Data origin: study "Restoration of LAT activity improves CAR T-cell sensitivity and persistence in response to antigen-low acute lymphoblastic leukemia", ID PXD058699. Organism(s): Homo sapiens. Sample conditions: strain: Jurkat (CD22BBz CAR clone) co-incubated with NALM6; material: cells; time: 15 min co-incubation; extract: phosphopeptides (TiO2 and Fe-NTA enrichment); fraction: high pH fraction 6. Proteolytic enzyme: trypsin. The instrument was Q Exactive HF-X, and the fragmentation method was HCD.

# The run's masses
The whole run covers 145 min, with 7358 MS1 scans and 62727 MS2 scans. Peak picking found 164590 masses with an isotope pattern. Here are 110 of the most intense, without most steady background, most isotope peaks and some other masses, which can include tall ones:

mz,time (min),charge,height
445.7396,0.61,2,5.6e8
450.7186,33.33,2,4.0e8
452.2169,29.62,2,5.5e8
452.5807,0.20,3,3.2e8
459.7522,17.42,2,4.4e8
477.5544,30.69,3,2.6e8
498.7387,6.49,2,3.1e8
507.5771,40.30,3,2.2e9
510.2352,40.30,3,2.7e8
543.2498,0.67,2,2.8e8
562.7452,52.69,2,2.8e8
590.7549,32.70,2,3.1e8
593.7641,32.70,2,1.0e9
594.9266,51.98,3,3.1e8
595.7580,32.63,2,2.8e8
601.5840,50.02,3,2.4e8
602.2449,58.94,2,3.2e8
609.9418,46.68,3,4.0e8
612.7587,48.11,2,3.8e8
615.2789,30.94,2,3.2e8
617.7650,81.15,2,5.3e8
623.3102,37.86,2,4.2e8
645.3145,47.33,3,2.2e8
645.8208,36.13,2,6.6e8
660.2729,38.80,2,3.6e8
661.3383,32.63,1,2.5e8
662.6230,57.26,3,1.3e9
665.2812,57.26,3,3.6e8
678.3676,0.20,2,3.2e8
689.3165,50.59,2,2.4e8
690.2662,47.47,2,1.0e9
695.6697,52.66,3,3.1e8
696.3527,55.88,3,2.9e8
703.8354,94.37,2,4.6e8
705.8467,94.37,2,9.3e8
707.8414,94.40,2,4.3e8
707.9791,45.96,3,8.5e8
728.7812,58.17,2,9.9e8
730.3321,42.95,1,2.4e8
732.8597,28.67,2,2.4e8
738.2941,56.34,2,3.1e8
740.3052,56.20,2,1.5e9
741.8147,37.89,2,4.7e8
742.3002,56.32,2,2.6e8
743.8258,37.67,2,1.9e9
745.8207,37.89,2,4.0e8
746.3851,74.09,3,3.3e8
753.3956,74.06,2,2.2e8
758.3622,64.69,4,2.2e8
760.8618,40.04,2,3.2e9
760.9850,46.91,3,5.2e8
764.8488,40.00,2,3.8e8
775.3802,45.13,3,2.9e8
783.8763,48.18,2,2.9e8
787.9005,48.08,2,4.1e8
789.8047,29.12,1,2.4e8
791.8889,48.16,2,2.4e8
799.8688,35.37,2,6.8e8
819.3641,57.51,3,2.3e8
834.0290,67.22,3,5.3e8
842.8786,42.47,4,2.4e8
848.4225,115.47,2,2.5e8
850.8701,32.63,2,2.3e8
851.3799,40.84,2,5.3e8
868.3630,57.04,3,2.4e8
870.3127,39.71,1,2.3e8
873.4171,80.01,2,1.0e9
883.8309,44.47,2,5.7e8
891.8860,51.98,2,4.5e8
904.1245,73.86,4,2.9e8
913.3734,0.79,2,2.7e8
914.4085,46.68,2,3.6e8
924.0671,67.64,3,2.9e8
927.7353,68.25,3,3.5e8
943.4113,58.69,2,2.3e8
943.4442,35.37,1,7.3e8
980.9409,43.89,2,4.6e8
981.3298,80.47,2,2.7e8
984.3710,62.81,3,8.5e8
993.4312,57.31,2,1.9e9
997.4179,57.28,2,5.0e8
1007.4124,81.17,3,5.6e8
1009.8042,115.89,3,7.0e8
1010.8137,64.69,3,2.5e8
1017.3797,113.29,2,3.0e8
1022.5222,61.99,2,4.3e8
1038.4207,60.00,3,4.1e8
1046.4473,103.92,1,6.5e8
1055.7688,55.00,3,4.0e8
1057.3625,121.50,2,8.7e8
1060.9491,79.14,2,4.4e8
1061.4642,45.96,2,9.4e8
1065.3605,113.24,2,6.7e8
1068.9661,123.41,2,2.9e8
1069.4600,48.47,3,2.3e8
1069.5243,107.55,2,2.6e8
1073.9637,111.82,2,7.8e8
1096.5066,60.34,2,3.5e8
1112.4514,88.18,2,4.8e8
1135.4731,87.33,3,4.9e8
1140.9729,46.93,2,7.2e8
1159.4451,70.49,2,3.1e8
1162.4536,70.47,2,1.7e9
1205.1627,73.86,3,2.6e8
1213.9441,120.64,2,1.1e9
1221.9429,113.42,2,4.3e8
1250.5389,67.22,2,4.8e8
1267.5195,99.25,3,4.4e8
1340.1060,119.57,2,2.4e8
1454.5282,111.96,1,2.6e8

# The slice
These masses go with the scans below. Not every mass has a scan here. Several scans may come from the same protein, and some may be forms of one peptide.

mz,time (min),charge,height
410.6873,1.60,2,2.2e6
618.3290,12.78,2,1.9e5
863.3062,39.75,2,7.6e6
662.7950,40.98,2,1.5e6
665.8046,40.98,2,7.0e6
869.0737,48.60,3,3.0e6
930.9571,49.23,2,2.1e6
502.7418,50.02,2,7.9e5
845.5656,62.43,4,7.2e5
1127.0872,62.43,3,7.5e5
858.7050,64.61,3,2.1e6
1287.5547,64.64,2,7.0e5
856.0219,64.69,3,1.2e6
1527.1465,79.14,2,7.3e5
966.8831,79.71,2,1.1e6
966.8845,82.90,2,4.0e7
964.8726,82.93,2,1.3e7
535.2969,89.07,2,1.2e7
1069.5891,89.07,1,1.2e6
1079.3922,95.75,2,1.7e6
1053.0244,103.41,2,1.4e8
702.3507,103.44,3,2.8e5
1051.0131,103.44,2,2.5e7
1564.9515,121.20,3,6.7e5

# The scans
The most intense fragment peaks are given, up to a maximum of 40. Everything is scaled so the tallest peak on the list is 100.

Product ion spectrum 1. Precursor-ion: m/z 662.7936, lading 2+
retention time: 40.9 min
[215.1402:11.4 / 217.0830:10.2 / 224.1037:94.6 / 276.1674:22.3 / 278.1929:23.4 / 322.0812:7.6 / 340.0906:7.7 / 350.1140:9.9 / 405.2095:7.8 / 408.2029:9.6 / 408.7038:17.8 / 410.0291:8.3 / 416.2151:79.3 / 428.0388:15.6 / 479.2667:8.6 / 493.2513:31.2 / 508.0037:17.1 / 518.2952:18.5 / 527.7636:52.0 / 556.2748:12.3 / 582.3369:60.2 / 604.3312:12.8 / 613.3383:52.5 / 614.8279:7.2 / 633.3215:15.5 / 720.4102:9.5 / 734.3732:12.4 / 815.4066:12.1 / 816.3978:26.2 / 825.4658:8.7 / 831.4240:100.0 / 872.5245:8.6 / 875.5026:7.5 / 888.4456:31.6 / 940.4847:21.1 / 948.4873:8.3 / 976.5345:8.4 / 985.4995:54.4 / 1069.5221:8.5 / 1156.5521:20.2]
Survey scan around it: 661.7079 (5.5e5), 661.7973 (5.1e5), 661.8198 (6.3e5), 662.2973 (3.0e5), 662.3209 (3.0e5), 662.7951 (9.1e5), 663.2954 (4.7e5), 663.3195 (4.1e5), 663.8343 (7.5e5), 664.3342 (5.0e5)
Candidate sequences: {"ATS(+79.97)PGPTDLETR": 0.98}
What each peak is:
  831.4240 y7
  416.2151 y7^2
  985.4995 y9
  527.7636 y10-H3PO4^2
  888.4456 y8
  493.2513 y9^2
  276.1674 y2
  518.2952 y4
  633.3215 y5
  734.3732 y6
  217.0830 int TD
  405.2095 y3
  340.0906 b3
  322.0812 b3-H2O

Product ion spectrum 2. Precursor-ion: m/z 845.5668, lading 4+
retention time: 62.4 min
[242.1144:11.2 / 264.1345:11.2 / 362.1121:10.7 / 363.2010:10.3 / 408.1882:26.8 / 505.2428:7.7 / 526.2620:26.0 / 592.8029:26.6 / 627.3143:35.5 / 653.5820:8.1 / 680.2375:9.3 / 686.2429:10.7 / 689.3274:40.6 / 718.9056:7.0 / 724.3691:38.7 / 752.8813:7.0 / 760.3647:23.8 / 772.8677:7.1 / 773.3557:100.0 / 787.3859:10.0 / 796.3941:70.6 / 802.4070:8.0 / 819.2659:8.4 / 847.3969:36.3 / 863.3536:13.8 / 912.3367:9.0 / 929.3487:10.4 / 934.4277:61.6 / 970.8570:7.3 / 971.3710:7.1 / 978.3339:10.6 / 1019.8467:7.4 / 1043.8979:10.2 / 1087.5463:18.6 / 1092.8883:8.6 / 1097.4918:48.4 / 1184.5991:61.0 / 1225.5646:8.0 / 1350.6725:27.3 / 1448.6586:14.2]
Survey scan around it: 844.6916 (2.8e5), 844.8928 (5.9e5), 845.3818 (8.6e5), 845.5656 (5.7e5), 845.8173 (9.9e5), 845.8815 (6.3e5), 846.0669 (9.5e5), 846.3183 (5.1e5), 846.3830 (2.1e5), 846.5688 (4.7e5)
Candidate sequences: {"S(+79.97)RS(+79.97)HS(+79.97)DNDRPNC(+57.02)SWNTQYSSAYYTSR": 0.20, "S(+79.97)RS(+79.97)HSDNDRPNC(+57.02)S(+79.97)WNTQYSSAYYTSR": 0.20, "S(+79.97)RSHS(+79.97)DNDRPNC(+57.02)S(+79.97)WNTQYSSAYYTSR": 0.20, "SRS(+79.97)HS(+79.97)DNDRPNC(+57.02)S(+79.97)WNTQYSSAYYTSR": 0.20}
Too few site-determining ions to place the modification firmly.
What each peak is, assuming the first:
  934.4277 y8
  1097.4918 y9
  689.3274 y5
  847.3969 y7
  526.2620 y4
  760.3647 y6
  362.1121 int NC(+57.02)S
  978.3339 b15-H3PO4^2
  363.2010 y3
  1092.8883 b17-H3PO4^2
  1225.5646 y10
  718.9056 b16^3

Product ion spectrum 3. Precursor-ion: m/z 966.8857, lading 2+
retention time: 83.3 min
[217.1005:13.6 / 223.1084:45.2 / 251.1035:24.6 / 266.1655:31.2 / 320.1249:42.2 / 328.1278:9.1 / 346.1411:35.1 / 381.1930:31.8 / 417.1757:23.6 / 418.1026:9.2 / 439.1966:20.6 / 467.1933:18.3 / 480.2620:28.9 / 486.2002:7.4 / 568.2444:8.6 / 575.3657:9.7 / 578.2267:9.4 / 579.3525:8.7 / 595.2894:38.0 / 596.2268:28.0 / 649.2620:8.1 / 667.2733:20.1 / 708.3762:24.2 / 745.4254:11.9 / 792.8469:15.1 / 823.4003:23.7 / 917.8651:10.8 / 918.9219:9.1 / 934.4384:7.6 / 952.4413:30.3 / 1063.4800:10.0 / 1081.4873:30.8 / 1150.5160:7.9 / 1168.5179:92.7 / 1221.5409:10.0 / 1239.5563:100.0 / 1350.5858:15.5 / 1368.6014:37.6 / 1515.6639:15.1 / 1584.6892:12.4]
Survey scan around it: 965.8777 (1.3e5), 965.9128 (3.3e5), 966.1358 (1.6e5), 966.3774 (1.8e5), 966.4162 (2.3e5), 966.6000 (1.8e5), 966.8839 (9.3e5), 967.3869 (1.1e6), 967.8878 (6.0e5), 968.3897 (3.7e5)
Candidate sequences: {"SYS(+79.97)FEASEEDLDVDDK(+4.03)": 0.99}
What each peak is:
  1239.5563 y11
  1168.5179 y10
  223.1084 a2
  320.1249 b3-H3PO4
  595.2894 y5
  1368.6014 y12
  381.1930 y3
  266.1655 y2
  1081.4873 y9
  952.4413 y8
  480.2620 y4
  251.1035 b2
  708.3762 y6
  823.4003 y7
  667.2733 b6-H3PO4
  467.1933 b4-H3PO4
  1350.5858 y12-H2O
  1515.6639 y13
  792.8469 y14-H3PO4^2
  1584.6892 y14-H3PO4
  1063.4800 y9-H2O
  1221.5409 y11-H2O
  418.1026 b3
  1150.5160 y10-H2O
  934.4384 y8-H2O

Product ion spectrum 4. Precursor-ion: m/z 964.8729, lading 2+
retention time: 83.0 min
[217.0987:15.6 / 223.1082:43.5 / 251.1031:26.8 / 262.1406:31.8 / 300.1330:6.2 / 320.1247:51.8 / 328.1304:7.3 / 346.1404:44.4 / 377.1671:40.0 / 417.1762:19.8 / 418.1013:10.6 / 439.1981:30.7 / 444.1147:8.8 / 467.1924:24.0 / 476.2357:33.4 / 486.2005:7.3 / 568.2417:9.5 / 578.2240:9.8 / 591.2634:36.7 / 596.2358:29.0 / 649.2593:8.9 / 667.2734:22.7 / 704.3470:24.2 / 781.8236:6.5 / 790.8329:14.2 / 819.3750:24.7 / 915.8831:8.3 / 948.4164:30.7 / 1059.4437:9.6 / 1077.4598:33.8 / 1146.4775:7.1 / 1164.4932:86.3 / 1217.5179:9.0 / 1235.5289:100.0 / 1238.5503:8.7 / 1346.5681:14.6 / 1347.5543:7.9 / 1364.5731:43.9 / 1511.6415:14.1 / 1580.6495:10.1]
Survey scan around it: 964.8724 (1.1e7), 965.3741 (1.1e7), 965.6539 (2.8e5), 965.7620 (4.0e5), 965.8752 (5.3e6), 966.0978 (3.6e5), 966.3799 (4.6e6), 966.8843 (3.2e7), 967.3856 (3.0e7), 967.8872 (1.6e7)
Against scan 3, this peptide measures about 4.03 Da lighter. Shared peaks include that scan's b2 and b3. Moved by the same mass: scan 3's y2 to 262.1406, y3 to 377.1671, y4 to 476.2357, y5 to 591.2634, y6 to 704.3470.
Candidate sequences: {"SYS(+79.97)FEASEEDLDVDDK": 0.99}
What each peak is:
  1235.5289 y11
  1164.4932 y10
  320.1247 b3-H3PO4
  1364.5731 y12
  223.1082 a2
  377.1671 y3
  591.2634 y5
  1077.4598 y9
  476.2357 y4
  262.1406 y2
  948.4164 y8
  596.2358 b5-H3PO4
  251.1031 b2
  819.3750 y7
  704.3470 y6
  467.1924 b4-H3PO4
  667.2734 b6-H3PO4
  1346.5681 y12-H2O
  790.8329 y14-H3PO4^2
  1511.6415 y13
  418.1013 b3
  1580.6495 y14-H3PO4
  1059.4437 y9-H2O
  1217.5179 y11-H2O
  444.1147 int S(+79.97)FE
  915.8831 prec-H3PO4^2
  1347.5543 y12-NH3
  1146.4775 y10-H2O

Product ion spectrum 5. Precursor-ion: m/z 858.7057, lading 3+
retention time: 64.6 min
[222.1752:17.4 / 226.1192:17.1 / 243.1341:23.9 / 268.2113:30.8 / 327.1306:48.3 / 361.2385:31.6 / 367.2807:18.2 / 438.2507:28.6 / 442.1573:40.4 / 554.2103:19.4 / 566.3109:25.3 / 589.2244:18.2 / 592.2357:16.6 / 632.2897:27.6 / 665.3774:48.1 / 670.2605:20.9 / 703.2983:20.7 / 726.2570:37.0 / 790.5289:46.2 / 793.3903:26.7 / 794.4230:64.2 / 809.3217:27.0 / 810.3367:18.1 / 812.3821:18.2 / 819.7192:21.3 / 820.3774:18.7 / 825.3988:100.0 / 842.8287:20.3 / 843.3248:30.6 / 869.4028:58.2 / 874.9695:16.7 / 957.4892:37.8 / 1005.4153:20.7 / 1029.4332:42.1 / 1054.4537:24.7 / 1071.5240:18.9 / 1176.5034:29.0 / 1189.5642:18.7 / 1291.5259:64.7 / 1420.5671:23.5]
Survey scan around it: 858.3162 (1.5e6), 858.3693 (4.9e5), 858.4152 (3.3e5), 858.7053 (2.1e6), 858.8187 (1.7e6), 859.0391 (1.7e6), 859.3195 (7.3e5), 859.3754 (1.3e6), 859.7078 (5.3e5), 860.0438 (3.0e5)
Candidate sequences: {"K(+4.03)LDPEEEDDS(+79.97)FNNYEVQSEAK(+4.03)": 0.90}
What each peak is:
  794.4230 y7
  665.3774 y6
  957.4892 y8
  361.2385 b3
  438.2507 y4
  809.3217 b13^2
  566.3109 y5
  703.2983 b12-H3PO4^2
  1071.5240 y9
  222.1752 y2

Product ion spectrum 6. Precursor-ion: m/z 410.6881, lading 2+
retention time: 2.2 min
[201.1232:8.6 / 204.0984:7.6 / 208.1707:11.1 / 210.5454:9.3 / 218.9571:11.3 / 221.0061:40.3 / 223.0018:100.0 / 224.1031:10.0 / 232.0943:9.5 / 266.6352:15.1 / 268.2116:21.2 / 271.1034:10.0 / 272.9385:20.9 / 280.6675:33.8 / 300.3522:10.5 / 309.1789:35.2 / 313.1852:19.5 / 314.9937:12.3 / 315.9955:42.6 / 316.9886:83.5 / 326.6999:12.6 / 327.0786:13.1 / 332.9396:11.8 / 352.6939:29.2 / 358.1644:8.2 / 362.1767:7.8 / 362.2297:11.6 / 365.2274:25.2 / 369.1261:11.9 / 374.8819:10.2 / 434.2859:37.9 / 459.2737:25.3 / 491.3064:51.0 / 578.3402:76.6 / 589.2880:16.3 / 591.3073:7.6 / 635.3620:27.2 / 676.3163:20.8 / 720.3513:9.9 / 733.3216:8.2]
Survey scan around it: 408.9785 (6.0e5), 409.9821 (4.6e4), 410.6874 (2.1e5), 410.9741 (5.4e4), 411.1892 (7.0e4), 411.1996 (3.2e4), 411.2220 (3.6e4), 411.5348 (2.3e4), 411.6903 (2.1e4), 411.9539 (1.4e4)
Candidate sequences: {"SGSLGS(+79.97)AR(+6.02)": 0.35}
What each peak is:
  578.3402 y6-H3PO4
  491.3064 y5-H3PO4
  635.3620 y7-H3PO4
  676.3163 y6
  589.2880 y5
  232.0943 b3
  358.1644 y7-H2O^2
  733.3216 y7
  204.0984 a3

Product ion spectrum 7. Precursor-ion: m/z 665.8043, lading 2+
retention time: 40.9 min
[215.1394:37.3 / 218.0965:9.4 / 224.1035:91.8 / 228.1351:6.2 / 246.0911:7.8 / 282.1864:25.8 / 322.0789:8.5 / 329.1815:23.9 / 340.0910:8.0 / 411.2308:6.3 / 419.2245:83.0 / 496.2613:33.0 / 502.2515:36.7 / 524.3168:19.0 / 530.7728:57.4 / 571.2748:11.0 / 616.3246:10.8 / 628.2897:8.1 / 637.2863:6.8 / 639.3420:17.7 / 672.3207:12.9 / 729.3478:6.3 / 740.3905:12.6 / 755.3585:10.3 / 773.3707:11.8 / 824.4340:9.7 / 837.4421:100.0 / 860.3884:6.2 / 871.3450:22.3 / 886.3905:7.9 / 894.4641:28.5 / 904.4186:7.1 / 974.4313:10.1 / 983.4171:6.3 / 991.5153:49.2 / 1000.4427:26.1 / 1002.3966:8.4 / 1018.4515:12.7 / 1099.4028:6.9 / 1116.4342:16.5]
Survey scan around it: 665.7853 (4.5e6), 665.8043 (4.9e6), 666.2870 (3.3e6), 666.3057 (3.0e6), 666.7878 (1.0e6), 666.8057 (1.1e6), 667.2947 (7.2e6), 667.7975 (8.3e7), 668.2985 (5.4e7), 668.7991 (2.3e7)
Relative to scan 1, the neutral mass is about 6.02 Da heavier. The peaks in common include that scan's b3. Moved by the same mass: that scan's y2 to 282.1864, y3 to 411.2308, y4 to 524.3168, y5 to 639.3420, y6 to 740.3905.
Candidate sequences: {"ATS(+79.97)PGPTDLETR(+6.02)": 0.98}
What each peak is:
  837.4421 y7
  419.2245 y7^2
  530.7728 y10-H3PO4^2
  991.5153 y9
  496.2613 y9^2
  894.4641 y8
  282.1864 y2
  524.3168 y4
  639.3420 y5
  740.3905 y6
  322.0789 b3-H2O
  340.0910 b3
  411.2308 y3

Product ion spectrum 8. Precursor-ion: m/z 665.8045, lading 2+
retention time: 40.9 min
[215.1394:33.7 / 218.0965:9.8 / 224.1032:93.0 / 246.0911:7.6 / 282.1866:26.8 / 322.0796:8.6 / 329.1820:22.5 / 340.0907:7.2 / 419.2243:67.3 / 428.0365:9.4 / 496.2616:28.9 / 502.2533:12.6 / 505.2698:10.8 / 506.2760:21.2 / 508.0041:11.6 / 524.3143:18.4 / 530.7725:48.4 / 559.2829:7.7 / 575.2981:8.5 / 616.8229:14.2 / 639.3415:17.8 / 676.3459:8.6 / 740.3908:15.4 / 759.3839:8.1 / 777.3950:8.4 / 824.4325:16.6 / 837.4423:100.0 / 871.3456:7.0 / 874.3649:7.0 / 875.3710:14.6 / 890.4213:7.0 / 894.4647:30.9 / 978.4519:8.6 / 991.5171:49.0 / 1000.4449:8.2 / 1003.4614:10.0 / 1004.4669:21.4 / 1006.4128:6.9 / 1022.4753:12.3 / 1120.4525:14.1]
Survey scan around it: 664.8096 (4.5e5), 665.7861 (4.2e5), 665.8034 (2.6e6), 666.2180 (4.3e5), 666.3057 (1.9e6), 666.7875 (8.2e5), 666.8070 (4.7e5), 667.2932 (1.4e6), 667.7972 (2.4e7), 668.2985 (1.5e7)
The same precursor as scan 7 and at about the same time. The peaks in common include scan 7's y4, y5, y6, y7, y7^2, y8, y9 and y9^2.
Candidate sequences: {"ATS(+79.97)PGPTDLETR(+6.02)": 0.98}
What each peak is:
  837.4423 y7
  419.2243 y7^2
  991.5171 y9
  530.7725 y10-H3PO4^2
  894.4647 y8
  496.2616 y9^2
  282.1866 y2
  524.3143 y4
  639.3415 y5
  740.3908 y6
  322.0796 b3-H2O
  340.0907 b3

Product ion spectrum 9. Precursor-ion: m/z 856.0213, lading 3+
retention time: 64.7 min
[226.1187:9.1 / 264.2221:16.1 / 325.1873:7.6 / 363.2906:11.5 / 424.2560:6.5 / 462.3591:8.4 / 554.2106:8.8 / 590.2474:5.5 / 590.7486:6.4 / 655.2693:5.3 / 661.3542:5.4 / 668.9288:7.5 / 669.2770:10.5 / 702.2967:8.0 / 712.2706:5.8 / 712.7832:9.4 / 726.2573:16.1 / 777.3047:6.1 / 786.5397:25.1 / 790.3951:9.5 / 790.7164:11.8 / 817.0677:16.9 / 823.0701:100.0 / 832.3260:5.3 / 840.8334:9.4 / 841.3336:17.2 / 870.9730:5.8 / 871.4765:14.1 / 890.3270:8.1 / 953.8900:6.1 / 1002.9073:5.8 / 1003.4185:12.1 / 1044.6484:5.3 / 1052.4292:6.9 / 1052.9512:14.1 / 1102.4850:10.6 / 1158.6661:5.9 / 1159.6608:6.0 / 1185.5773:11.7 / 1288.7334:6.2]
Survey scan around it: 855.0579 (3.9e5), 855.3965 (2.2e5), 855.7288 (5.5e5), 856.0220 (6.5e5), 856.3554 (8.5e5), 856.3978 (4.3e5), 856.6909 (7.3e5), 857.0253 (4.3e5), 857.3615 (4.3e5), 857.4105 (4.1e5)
Candidate sequences: {"KLDPEEEDDS(+79.97)FNNYEVQSEAK": 0.40, "KLDPEEEDDSFNNY(+79.97)EVQSEAK": 0.15}
Too few site-determining ions to place the modification firmly.
What each peak is, assuming the first:
  790.3951 y7
  953.8900 b16-H3PO4^2
  1002.9073 b16^2
  661.3542 y6

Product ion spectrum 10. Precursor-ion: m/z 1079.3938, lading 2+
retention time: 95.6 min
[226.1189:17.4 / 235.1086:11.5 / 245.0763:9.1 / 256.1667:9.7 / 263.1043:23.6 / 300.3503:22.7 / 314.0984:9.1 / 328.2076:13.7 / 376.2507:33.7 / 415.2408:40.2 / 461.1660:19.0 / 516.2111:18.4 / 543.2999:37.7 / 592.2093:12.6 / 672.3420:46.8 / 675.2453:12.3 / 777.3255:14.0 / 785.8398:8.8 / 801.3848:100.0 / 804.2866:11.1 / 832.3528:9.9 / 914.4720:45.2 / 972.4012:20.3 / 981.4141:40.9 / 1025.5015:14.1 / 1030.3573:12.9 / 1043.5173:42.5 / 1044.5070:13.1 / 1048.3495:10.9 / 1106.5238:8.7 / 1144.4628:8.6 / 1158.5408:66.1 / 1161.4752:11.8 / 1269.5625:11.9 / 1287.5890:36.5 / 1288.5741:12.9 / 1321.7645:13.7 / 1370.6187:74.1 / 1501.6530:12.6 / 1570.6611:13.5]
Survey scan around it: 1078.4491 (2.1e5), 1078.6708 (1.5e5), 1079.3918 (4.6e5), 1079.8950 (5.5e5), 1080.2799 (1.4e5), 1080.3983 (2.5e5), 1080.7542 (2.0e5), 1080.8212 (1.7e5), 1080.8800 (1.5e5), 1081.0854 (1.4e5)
Candidate sequences: {"FDES(+79.97)MT(+79.97)EDEIEEQSFR(+6.02)": 0.99}
What each peak is:
  801.3848 y6
  1370.6187 y11-H3PO4
  1158.5408 y9
  672.3420 y5
  914.4720 y7
  1043.5173 y8
  415.2408 y3
  543.2999 y4
  1287.5890 y10
  263.1043 b2
  461.1660 b4-H3PO4
  1025.5015 y8-H2O
  328.2076 y2
  592.2093 b5-H3PO4
  1501.6530 y12-H3PO4
  1269.5625 y10-H2O
  235.1086 a2
  245.0763 int DE

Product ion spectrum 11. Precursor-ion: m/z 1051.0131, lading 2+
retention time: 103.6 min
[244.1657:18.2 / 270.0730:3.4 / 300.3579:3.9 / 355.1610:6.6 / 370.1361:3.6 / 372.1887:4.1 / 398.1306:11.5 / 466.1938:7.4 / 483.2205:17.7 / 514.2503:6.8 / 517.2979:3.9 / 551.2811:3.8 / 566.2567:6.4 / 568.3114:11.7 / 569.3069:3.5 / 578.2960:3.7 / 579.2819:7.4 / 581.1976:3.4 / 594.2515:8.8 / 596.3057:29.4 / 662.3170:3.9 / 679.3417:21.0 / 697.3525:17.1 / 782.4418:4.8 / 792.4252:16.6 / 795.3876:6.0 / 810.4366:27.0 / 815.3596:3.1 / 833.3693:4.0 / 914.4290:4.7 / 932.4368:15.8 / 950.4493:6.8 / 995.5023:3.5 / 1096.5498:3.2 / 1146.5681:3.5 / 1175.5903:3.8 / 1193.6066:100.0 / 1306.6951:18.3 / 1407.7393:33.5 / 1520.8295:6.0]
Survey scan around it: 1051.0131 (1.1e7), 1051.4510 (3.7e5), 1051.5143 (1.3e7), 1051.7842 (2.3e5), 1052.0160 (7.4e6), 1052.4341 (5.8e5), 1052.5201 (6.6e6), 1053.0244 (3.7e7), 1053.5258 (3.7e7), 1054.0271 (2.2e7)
Candidate sequences: {"LS(+79.97)GDQITLPTTVDYSSVPK": 0.99}
What each peak is:
  1193.6066 y11
  1407.7393 y13
  596.3057 b6-H3PO4
  810.4366 b8-H3PO4
  1306.6951 y12
  244.1657 y2
  483.2205 b5-H3PO4
  697.3525 b7-H3PO4
  514.2503 int PTTVD
  355.1610 b4-H3PO4
  1520.8295 y14
  795.3876 y7
  517.2979 y5
  1175.5903 y11-H2O
  995.5023 y9
  581.1976 b5
  1096.5498 y10

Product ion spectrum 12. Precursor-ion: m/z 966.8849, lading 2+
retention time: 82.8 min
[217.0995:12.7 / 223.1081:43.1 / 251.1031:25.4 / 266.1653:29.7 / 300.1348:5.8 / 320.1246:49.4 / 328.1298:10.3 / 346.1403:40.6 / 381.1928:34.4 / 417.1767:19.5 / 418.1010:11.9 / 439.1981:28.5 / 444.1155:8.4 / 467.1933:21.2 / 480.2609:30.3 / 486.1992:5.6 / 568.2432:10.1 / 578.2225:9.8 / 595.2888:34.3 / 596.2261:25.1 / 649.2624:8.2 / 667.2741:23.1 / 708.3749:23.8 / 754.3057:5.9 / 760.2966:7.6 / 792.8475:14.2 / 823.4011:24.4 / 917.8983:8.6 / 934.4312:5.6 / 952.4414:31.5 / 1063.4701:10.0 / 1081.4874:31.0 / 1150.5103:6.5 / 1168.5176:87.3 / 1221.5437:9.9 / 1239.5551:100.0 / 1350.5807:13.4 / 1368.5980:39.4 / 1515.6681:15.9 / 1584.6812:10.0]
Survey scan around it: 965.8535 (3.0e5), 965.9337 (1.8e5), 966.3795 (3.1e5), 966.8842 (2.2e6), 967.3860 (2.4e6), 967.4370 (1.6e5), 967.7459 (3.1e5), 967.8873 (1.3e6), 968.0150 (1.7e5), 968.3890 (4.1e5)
The same precursor as scan 3. The peaks in common include scan 3's y6, y7, y8, y9, y10, y11, y12 and y13.
Candidate sequences: {"SYS(+79.97)FEASEEDLDVDDK(+4.03)": 0.99}
What each peak is:
  1239.5551 y11
  1168.5176 y10
  320.1246 b3-H3PO4
  223.1081 a2
  1368.5980 y12
  381.1928 y3
  595.2888 y5
  952.4414 y8
  1081.4874 y9
  480.2609 y4
  266.1653 y2
  251.1031 b2
  823.4011 y7
  708.3749 y6
  667.2741 b6-H3PO4
  467.1933 b4-H3PO4
  1515.6681 y13
  792.8475 y14-H3PO4^2
  1350.5807 y12-H2O
  418.1010 b3
  1063.4701 y9-H2O
  1584.6812 y14-H3PO4
  1221.5437 y11-H2O
  917.8983 prec-H3PO4^2
  444.1155 int S(+79.97)FE
  1150.5103 y10-H2O
  754.3057 b7-H3PO4
  934.4312 y8-H2O

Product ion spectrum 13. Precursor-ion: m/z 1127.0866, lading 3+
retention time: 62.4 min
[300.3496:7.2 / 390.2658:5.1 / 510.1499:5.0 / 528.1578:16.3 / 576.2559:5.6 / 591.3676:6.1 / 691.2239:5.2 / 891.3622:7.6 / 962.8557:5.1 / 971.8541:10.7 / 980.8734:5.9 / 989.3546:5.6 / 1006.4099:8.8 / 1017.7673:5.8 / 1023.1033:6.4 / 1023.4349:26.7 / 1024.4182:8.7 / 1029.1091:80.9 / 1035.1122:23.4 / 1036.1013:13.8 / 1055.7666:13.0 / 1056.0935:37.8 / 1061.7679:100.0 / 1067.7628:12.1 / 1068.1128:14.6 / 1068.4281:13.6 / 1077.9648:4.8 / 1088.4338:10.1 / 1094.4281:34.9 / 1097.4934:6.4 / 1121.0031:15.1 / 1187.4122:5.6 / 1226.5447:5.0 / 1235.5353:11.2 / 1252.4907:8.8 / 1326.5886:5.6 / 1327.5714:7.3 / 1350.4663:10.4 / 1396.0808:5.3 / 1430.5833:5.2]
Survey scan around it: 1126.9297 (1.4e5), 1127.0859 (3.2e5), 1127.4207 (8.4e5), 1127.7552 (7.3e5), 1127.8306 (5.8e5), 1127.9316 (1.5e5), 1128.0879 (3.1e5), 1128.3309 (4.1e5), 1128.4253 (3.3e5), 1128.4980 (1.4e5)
Candidate sequences: {"S(+79.97)RS(+79.97)HS(+79.97)DNDRPNC(+57.02)SWNTQYSSAYYTSR": 0.50}
What each peak is:
  1094.4281 prec-H3PO4^3
  1121.0031 y18^2
  1235.5353 y20^2
  1327.5714 y22-H3PO4^2
  1097.4934 y9
  1326.5886 y11
  1396.0808 y23-H3PO4^2
  1226.5447 y20-H2O^2

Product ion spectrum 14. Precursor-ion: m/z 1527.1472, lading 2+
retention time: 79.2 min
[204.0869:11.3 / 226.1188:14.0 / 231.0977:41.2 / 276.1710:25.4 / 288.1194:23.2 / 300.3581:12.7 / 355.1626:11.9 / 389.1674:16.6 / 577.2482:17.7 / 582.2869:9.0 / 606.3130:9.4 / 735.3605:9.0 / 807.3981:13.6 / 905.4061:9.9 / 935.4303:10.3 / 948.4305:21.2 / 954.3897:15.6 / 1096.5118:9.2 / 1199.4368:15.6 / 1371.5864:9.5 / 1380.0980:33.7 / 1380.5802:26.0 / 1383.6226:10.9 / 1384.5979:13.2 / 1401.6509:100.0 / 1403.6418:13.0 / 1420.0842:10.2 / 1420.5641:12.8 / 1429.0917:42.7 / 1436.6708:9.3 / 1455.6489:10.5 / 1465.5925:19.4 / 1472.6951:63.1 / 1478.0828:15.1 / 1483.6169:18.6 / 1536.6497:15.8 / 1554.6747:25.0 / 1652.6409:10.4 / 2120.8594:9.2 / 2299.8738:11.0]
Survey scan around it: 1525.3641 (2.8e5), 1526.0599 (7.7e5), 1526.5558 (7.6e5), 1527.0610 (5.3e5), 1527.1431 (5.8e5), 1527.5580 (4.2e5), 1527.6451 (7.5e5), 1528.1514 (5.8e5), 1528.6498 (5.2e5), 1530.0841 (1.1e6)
Candidate sequences: {"GQAEEES(+79.97)PSQEETVAPGEAVQGSVSTTGPD": 0.35, "GQAEEESPSQEET(+79.97)VAPGEAVQGSVSTTGPD": 0.10, "GQAEEESPS(+79.97)QEETVAPGEAVQGSVSTTGPD": 0.10}
Too few site-determining ions to place the modification firmly.
What each peak is, assuming the first:
  1401.6509 y15
  1472.6951 y16
  231.0977 y2
  288.1194 y3
  948.4305 y10
  1483.6169 b14-H3PO4
  577.2482 y6
  389.1674 y4
  226.1188 int APG
  355.1626 int APGE
  1652.6409 b15
  582.2869 int PGEAVQ

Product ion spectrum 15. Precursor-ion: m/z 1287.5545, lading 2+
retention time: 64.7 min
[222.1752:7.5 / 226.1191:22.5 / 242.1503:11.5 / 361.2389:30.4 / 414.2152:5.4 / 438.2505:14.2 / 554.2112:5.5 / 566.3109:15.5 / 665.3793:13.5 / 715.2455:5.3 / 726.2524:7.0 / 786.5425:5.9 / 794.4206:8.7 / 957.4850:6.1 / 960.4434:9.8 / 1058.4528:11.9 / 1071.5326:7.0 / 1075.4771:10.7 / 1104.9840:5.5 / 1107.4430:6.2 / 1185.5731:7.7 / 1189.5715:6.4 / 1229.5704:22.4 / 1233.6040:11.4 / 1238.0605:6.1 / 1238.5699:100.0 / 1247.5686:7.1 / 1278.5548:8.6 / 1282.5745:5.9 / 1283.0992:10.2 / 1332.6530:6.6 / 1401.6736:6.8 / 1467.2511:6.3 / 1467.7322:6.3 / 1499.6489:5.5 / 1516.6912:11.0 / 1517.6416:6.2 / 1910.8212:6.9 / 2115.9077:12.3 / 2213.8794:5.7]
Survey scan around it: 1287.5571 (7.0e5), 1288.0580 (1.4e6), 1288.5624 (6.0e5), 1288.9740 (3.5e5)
Same neutral mass as scan 5, at another charge and at about the same time. The peaks in common include that scan's b3, y2, y4, y5, y6, y7, y8 and y9.
Candidate sequences: {"K(+4.03)LDPEEEDDS(+79.97)FNNYEVQSEAK(+4.03)": 0.99}
What each peak is:
  1238.5699 prec-H3PO4^2
  361.2389 b3
  566.3109 y5
  438.2505 y4
  665.3793 y6
  2115.9077 y18-H3PO4
  1058.4528 b9-NH3
  1516.6912 y13-H3PO4
  1075.4771 b9
  960.4434 b8
  794.4206 y7
  1278.5548 prec-H2O^2
  1185.5731 y10
  222.1752 y2
  1071.5326 y9
  1910.8212 b16-H3PO4
  1401.6736 y12-H3PO4
  1332.6530 y11
  1107.4430 y18^2
  957.4850 y8
  2213.8794 y18
  1499.6489 y12
  715.2455 int PEEEDD

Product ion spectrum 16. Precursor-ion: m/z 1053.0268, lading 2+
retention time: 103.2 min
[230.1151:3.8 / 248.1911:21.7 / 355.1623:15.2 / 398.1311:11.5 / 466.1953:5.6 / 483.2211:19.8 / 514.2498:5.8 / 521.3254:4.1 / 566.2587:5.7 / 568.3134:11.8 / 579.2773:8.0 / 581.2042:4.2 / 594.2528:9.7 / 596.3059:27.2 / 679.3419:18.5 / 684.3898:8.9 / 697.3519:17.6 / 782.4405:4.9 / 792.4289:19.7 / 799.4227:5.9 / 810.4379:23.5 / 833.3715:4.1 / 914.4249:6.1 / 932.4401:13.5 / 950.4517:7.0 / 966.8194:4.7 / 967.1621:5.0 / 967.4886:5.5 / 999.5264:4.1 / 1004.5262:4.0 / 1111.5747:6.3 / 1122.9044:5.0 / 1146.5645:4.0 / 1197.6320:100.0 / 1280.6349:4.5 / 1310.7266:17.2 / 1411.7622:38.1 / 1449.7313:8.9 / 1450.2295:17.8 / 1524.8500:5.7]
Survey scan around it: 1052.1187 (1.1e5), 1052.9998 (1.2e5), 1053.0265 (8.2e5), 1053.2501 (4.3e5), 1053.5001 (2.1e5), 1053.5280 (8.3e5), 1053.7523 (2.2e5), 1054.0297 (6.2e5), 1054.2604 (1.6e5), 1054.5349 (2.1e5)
Against scan 11, the neutral mass is about 4.03 Da heavier. Recurring here: that scan's b5. Moved by the same mass: that scan's y2 to 248.1911, y5 to 521.3254, y7 to 799.4227, y9 to 999.5264, y11 to 1197.6320.
Candidate sequences: {"LS(+79.97)GDQITLPTTVDYSSVPK(+4.03)": 0.99}
What each peak is:
  1197.6320 y11
  1411.7622 y13
  596.3059 b6-H3PO4
  810.4379 b8-H3PO4
  248.1911 y2
  483.2211 b5-H3PO4
  697.3519 b7-H3PO4
  1310.7266 y12
  355.1623 b4-H3PO4
  684.3898 y6
  799.4227 y7
  514.2498 int PTTVD
  1524.8500 y14
  581.2042 b5
  999.5264 y9
  521.3254 y5

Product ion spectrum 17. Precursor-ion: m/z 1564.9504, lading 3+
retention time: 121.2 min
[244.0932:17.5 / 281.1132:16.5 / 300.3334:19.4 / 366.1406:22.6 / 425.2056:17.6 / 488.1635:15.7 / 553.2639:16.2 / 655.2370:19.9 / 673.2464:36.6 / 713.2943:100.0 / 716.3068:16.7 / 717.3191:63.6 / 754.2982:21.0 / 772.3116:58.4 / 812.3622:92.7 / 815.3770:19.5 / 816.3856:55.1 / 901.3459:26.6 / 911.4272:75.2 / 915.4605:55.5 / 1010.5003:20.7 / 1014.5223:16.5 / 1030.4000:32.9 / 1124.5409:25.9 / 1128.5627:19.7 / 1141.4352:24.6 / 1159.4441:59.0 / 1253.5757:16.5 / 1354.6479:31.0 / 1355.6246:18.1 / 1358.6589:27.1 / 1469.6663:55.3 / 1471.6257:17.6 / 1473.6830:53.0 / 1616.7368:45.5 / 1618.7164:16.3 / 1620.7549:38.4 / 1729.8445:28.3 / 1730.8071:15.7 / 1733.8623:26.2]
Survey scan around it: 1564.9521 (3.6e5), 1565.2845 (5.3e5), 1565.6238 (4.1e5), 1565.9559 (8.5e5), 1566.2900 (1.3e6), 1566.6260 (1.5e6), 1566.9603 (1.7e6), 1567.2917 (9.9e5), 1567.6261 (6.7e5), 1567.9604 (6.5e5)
Candidate sequences: {"DGAEDGQVEEEPLNS(+79.97)EDDVS(+79.97)DEEGQELFDTENVVVC(+57.02)QYDK at M+1": 0.85}
What each peak is:
  713.2943 y5
  812.3622 y6
  911.4272 y7
  1159.4441 b11
  772.3116 b8
  1469.6663 y12
  1616.7368 y13
  673.2464 b7
  1030.4000 b10
  1354.6479 y11
  901.3459 b9
  1124.5409 y9
  1141.4352 b11-H2O
  754.2982 b8-H2O
  1010.5003 y8
  655.2370 b7-H2O
  425.2056 y3
  244.0932 b3
  1253.5757 y10
  553.2639 y4
  488.1635 b5

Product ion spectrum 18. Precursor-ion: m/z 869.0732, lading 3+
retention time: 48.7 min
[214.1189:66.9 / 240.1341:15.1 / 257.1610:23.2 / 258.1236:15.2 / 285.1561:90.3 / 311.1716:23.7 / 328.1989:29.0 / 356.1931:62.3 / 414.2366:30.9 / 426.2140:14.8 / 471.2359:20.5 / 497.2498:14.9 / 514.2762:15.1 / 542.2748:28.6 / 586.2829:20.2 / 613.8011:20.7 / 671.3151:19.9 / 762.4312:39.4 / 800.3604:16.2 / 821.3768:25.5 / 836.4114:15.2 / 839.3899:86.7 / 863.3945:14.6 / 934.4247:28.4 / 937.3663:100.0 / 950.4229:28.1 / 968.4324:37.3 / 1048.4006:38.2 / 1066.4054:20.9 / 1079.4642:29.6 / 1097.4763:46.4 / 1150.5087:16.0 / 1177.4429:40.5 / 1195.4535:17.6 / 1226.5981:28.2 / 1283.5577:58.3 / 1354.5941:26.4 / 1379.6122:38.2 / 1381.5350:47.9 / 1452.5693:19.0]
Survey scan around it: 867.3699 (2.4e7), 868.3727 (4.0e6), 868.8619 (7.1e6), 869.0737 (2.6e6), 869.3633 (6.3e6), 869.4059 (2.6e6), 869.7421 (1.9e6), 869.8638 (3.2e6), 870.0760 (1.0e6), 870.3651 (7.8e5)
Candidate sequences: {"R(+6.02)DGEAQEAASETQPLSS(+79.97)PPTAASSK(+4.03)": 0.45, "R(+6.02)DGEAQEAASETQPLS(+79.97)SPPTAASSK(+4.03)": 0.15}
Too few site-determining ions to place the modification firmly.
What each peak is, assuming the first:
  762.4312 y8
  1379.6122 b13
  934.4247 b9
  1226.5981 y12
  613.8011 y12^2
  1150.5087 b11
  836.4114 prec-H3PO4^3
  863.3945 b8

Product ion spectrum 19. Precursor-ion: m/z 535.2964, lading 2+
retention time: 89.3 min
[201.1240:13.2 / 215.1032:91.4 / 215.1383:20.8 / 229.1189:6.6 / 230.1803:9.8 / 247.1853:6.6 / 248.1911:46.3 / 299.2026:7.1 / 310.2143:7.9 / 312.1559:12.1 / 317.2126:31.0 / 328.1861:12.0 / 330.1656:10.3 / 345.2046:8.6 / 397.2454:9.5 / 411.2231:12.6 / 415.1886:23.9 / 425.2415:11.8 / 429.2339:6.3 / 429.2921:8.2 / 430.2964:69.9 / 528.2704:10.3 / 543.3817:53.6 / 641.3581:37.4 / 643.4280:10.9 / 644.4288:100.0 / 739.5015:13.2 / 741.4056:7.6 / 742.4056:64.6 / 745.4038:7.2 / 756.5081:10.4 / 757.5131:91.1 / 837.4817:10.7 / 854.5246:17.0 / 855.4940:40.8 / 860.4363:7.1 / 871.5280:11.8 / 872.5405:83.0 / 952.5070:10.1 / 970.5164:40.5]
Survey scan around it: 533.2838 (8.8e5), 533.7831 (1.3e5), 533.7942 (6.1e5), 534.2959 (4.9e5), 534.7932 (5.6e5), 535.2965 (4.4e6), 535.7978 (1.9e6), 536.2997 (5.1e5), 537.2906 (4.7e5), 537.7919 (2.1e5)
Candidate sequences: {"VDLTLLS(+79.97)PK(+4.03)": 0.99}
What each peak is:
  644.4288 y6-H3PO4
  215.1032 b2
  757.5131 y7-H3PO4
  872.5405 y8-H3PO4
  430.2964 y4-H3PO4
  742.4056 y6
  543.3817 y5-H3PO4
  248.1911 y2
  855.4940 y7
  970.5164 y8
  641.3581 y5
  317.2126 y3-H3PO4
  415.1886 y3
  215.1383 int LT
  201.1240 int DL-CO
  411.2231 b4-H2O
  312.1559 int DLT-H2O
  328.1861 b3
  837.4817 y7-H2O
  330.1656 int DLT
  528.2704 y4
  952.5070 y8-H2O
  230.1803 y2-H2O
  229.1189 int DL
  429.2339 b4

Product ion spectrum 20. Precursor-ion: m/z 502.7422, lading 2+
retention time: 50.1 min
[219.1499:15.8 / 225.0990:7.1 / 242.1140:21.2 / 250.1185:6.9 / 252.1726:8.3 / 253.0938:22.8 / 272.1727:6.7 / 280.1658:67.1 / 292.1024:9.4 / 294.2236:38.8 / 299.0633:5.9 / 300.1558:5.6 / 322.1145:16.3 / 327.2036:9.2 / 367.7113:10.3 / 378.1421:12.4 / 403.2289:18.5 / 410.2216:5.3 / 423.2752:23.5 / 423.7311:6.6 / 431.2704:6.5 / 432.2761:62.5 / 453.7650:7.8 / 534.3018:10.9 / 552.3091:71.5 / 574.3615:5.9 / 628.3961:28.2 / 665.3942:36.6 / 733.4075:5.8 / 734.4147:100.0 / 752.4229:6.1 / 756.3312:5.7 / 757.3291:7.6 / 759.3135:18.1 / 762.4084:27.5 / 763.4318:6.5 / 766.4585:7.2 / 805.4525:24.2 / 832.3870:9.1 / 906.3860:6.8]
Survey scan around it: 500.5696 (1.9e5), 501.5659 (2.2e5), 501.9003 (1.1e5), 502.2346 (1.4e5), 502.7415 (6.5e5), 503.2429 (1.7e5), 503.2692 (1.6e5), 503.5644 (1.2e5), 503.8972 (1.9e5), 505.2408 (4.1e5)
Candidate sequences: {"TAS(+79.97)LEELR(+6.02)": 0.98}
What each peak is:
  734.4147 y6-H3PO4
  552.3091 y4
  294.2236 y2
  665.3942 y5
  805.4525 y7-H3PO4
  242.1140 b3-H3PO4
  403.2289 y7-H3PO4^2
  534.3018 y4-H2O
  367.7113 y6-H3PO4^2
  832.3870 y6

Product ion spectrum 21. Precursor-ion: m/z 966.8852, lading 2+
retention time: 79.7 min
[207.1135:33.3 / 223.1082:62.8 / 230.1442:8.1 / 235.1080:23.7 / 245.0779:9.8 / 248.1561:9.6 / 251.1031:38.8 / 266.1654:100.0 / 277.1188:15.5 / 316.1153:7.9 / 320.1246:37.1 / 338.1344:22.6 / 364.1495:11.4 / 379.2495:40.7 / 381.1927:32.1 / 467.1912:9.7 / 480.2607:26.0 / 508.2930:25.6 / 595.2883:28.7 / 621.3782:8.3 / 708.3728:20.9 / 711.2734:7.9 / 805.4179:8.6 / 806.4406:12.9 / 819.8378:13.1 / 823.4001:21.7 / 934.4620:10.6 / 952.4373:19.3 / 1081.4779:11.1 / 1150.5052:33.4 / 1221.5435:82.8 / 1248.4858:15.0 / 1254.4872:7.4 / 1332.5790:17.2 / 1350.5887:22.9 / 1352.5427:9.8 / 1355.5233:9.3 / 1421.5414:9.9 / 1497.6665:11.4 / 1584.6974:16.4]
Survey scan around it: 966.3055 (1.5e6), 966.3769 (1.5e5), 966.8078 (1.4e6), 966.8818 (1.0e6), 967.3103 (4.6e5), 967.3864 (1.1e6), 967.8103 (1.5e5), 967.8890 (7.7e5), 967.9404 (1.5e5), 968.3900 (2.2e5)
The same precursor as scan 12, but 3 min earlier. A modification may sit on another residue here, which would move the fragments between the two sites. Shared peaks include scan 12's y2, y3, y4, y5, y6, y7, y8 and y9.
Candidate sequences: {"SYSFEAS(+79.97)EEDLDVDDK(+4.03)": 0.99}
What each peak is:
  266.1654 y2
  1221.5435 y11-H3PO4
  223.1082 a2
  251.1031 b2
  320.1246 b3-H2O
  1150.5052 y10-H3PO4
  207.1135 int SF-CO
  381.1927 y3
  595.2883 y5
  480.2607 y4
  235.1080 int SF
  1350.5887 y12-H3PO4
  338.1344 b3
  823.4001 y7
  708.3728 y6
  952.4373 y8
  1584.6974 y14-H3PO4
  277.1188 int FE
  1248.4858 y10
  364.1495 int SFE
  1497.6665 y13-H3PO4
  1081.4779 y9
  245.0779 int ED
  467.1912 b4-H2O
  248.1561 y2-H2O
  1355.5233 b12-H3PO4

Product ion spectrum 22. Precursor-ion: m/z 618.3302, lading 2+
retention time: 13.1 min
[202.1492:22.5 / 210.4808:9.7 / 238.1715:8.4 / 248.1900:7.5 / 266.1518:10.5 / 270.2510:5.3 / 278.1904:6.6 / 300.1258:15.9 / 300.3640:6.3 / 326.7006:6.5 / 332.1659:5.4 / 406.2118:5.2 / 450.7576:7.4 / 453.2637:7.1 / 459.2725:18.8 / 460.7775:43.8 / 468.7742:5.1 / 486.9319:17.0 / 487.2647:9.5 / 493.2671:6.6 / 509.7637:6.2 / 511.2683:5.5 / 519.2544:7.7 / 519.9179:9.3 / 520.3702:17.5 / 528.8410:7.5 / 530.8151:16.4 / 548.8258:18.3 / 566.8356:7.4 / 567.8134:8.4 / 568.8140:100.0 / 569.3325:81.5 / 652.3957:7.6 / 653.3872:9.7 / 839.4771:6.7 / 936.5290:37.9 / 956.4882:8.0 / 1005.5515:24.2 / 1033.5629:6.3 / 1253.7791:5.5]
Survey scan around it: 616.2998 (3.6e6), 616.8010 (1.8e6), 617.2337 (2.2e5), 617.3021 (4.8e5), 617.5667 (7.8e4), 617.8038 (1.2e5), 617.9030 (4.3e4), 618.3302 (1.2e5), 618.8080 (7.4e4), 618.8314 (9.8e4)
Candidate sequences: {"K(+4.03)S(+79.97)PSVSLSQSK(+4.03)": 0.99}
What each peak is:
  569.3325 prec-H3PO4^2
  936.5290 y9
  1005.5515 y10-H3PO4
  202.1492 b2-H3PO4
  300.1258 b2
  653.3872 y6
  238.1715 y2
  450.7576 b9-H3PO4^2
  453.2637 y4
  839.4771 y8
  468.7742 y9^2

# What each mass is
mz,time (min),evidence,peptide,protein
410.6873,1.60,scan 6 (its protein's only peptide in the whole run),SGSLGS(+79.97)AR(+6.02) (only a guess),"DENND4B, if the peptide is right (rests on one peptide)"
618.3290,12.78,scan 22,K(+4.03)S(+79.97)PSVSLSQSK(+4.03),CEP350
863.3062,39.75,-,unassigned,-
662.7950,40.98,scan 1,ATS(+79.97)PGPTDLETR,CEP350
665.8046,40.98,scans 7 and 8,ATS(+79.97)PGPTDLETR(+6.02),CEP350
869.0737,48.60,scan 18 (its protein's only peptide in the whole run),R(+6.02)DGEAQEAASETQPLSS(+79.97)PPTAASSK(+4.03) (only a guess),"CABIN1, if the peptide is right (rests on one peptide)"
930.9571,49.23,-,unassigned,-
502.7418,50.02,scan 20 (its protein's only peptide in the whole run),TAS(+79.97)LEELR(+6.02),PLCB2 (rests on one peptide)
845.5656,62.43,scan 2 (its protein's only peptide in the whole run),S(+79.97)RS(+79.97)HS(+79.97)DNDRPNC(+57.02)SWNTQYSSAYYTSR (only a guess),"SRSF10, if the peptide is right (rests on one peptide)"
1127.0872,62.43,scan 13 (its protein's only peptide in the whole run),S(+79.97)RS(+79.97)HS(+79.97)DNDRPNC(+57.02)SWNTQYSSAYYTSR (uncertain),"SRSF10, if the peptide is right (rests on one peptide)"
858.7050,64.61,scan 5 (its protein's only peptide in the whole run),K(+4.03)LDPEEEDDS(+79.97)FNNYEVQSEAK(+4.03),CABIN1 (rests on one peptide)
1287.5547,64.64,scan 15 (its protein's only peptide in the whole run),K(+4.03)LDPEEEDDS(+79.97)FNNYEVQSEAK(+4.03),CABIN1 (rests on one peptide)
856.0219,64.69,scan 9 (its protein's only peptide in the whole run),KLDPEEEDDS(+79.97)FNNYEVQSEAK (only a guess),"CABIN1, if the peptide is right (rests on one peptide)"
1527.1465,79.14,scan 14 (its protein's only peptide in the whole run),GQAEEES(+79.97)PSQEETVAPGEAVQGSVSTTGPD (only a guess),"ZBTB37, if the peptide is right (rests on one peptide)"
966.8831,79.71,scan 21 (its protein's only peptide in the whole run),SYSFEAS(+79.97)EEDLDVDDK(+4.03),HMBOX1 (rests on one peptide)
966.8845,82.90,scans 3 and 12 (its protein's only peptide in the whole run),SYS(+79.97)FEASEEDLDVDDK(+4.03),HMBOX1 (rests on one peptide)
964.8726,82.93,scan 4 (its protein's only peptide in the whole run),SYS(+79.97)FEASEEDLDVDDK,HMBOX1 (rests on one peptide)
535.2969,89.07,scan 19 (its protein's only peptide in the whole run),VDLTLLS(+79.97)PK(+4.03),MAP4 (rests on one peptide)
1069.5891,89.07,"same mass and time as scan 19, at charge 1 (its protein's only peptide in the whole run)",VDLTLLS(+79.97)PK(+4.03),MAP4 (rests on one peptide)
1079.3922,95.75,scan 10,FDES(+79.97)MT(+79.97)EDEIEEQSFR(+6.02),CEP350
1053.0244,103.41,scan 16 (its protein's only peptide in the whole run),LS(+79.97)GDQITLPTTVDYSSVPK(+4.03),EBAG9 (rests on one peptide)
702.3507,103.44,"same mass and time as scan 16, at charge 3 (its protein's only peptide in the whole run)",LS(+79.97)GDQITLPTTVDYSSVPK(+4.03),EBAG9 (rests on one peptide)
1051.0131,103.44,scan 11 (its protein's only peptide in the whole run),LS(+79.97)GDQITLPTTVDYSSVPK,EBAG9 (rests on one peptide)
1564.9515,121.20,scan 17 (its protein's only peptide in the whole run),DGAEDGQVEEEPLNS(+79.97)EDDVS(+79.97)DEEGQELFDTENVVVC(+57.02)QYDK at M+1,GTF2A1 (rests on one peptide)

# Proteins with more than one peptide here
- Scans 1, 7, 8, 10 and 22: 3 peptides of Centrosome-associated protein 350 (CEP350, Q5VT06). These scans cover residues 1501-1511, 1610-1625 and 1816-1827 of its 3117 residues.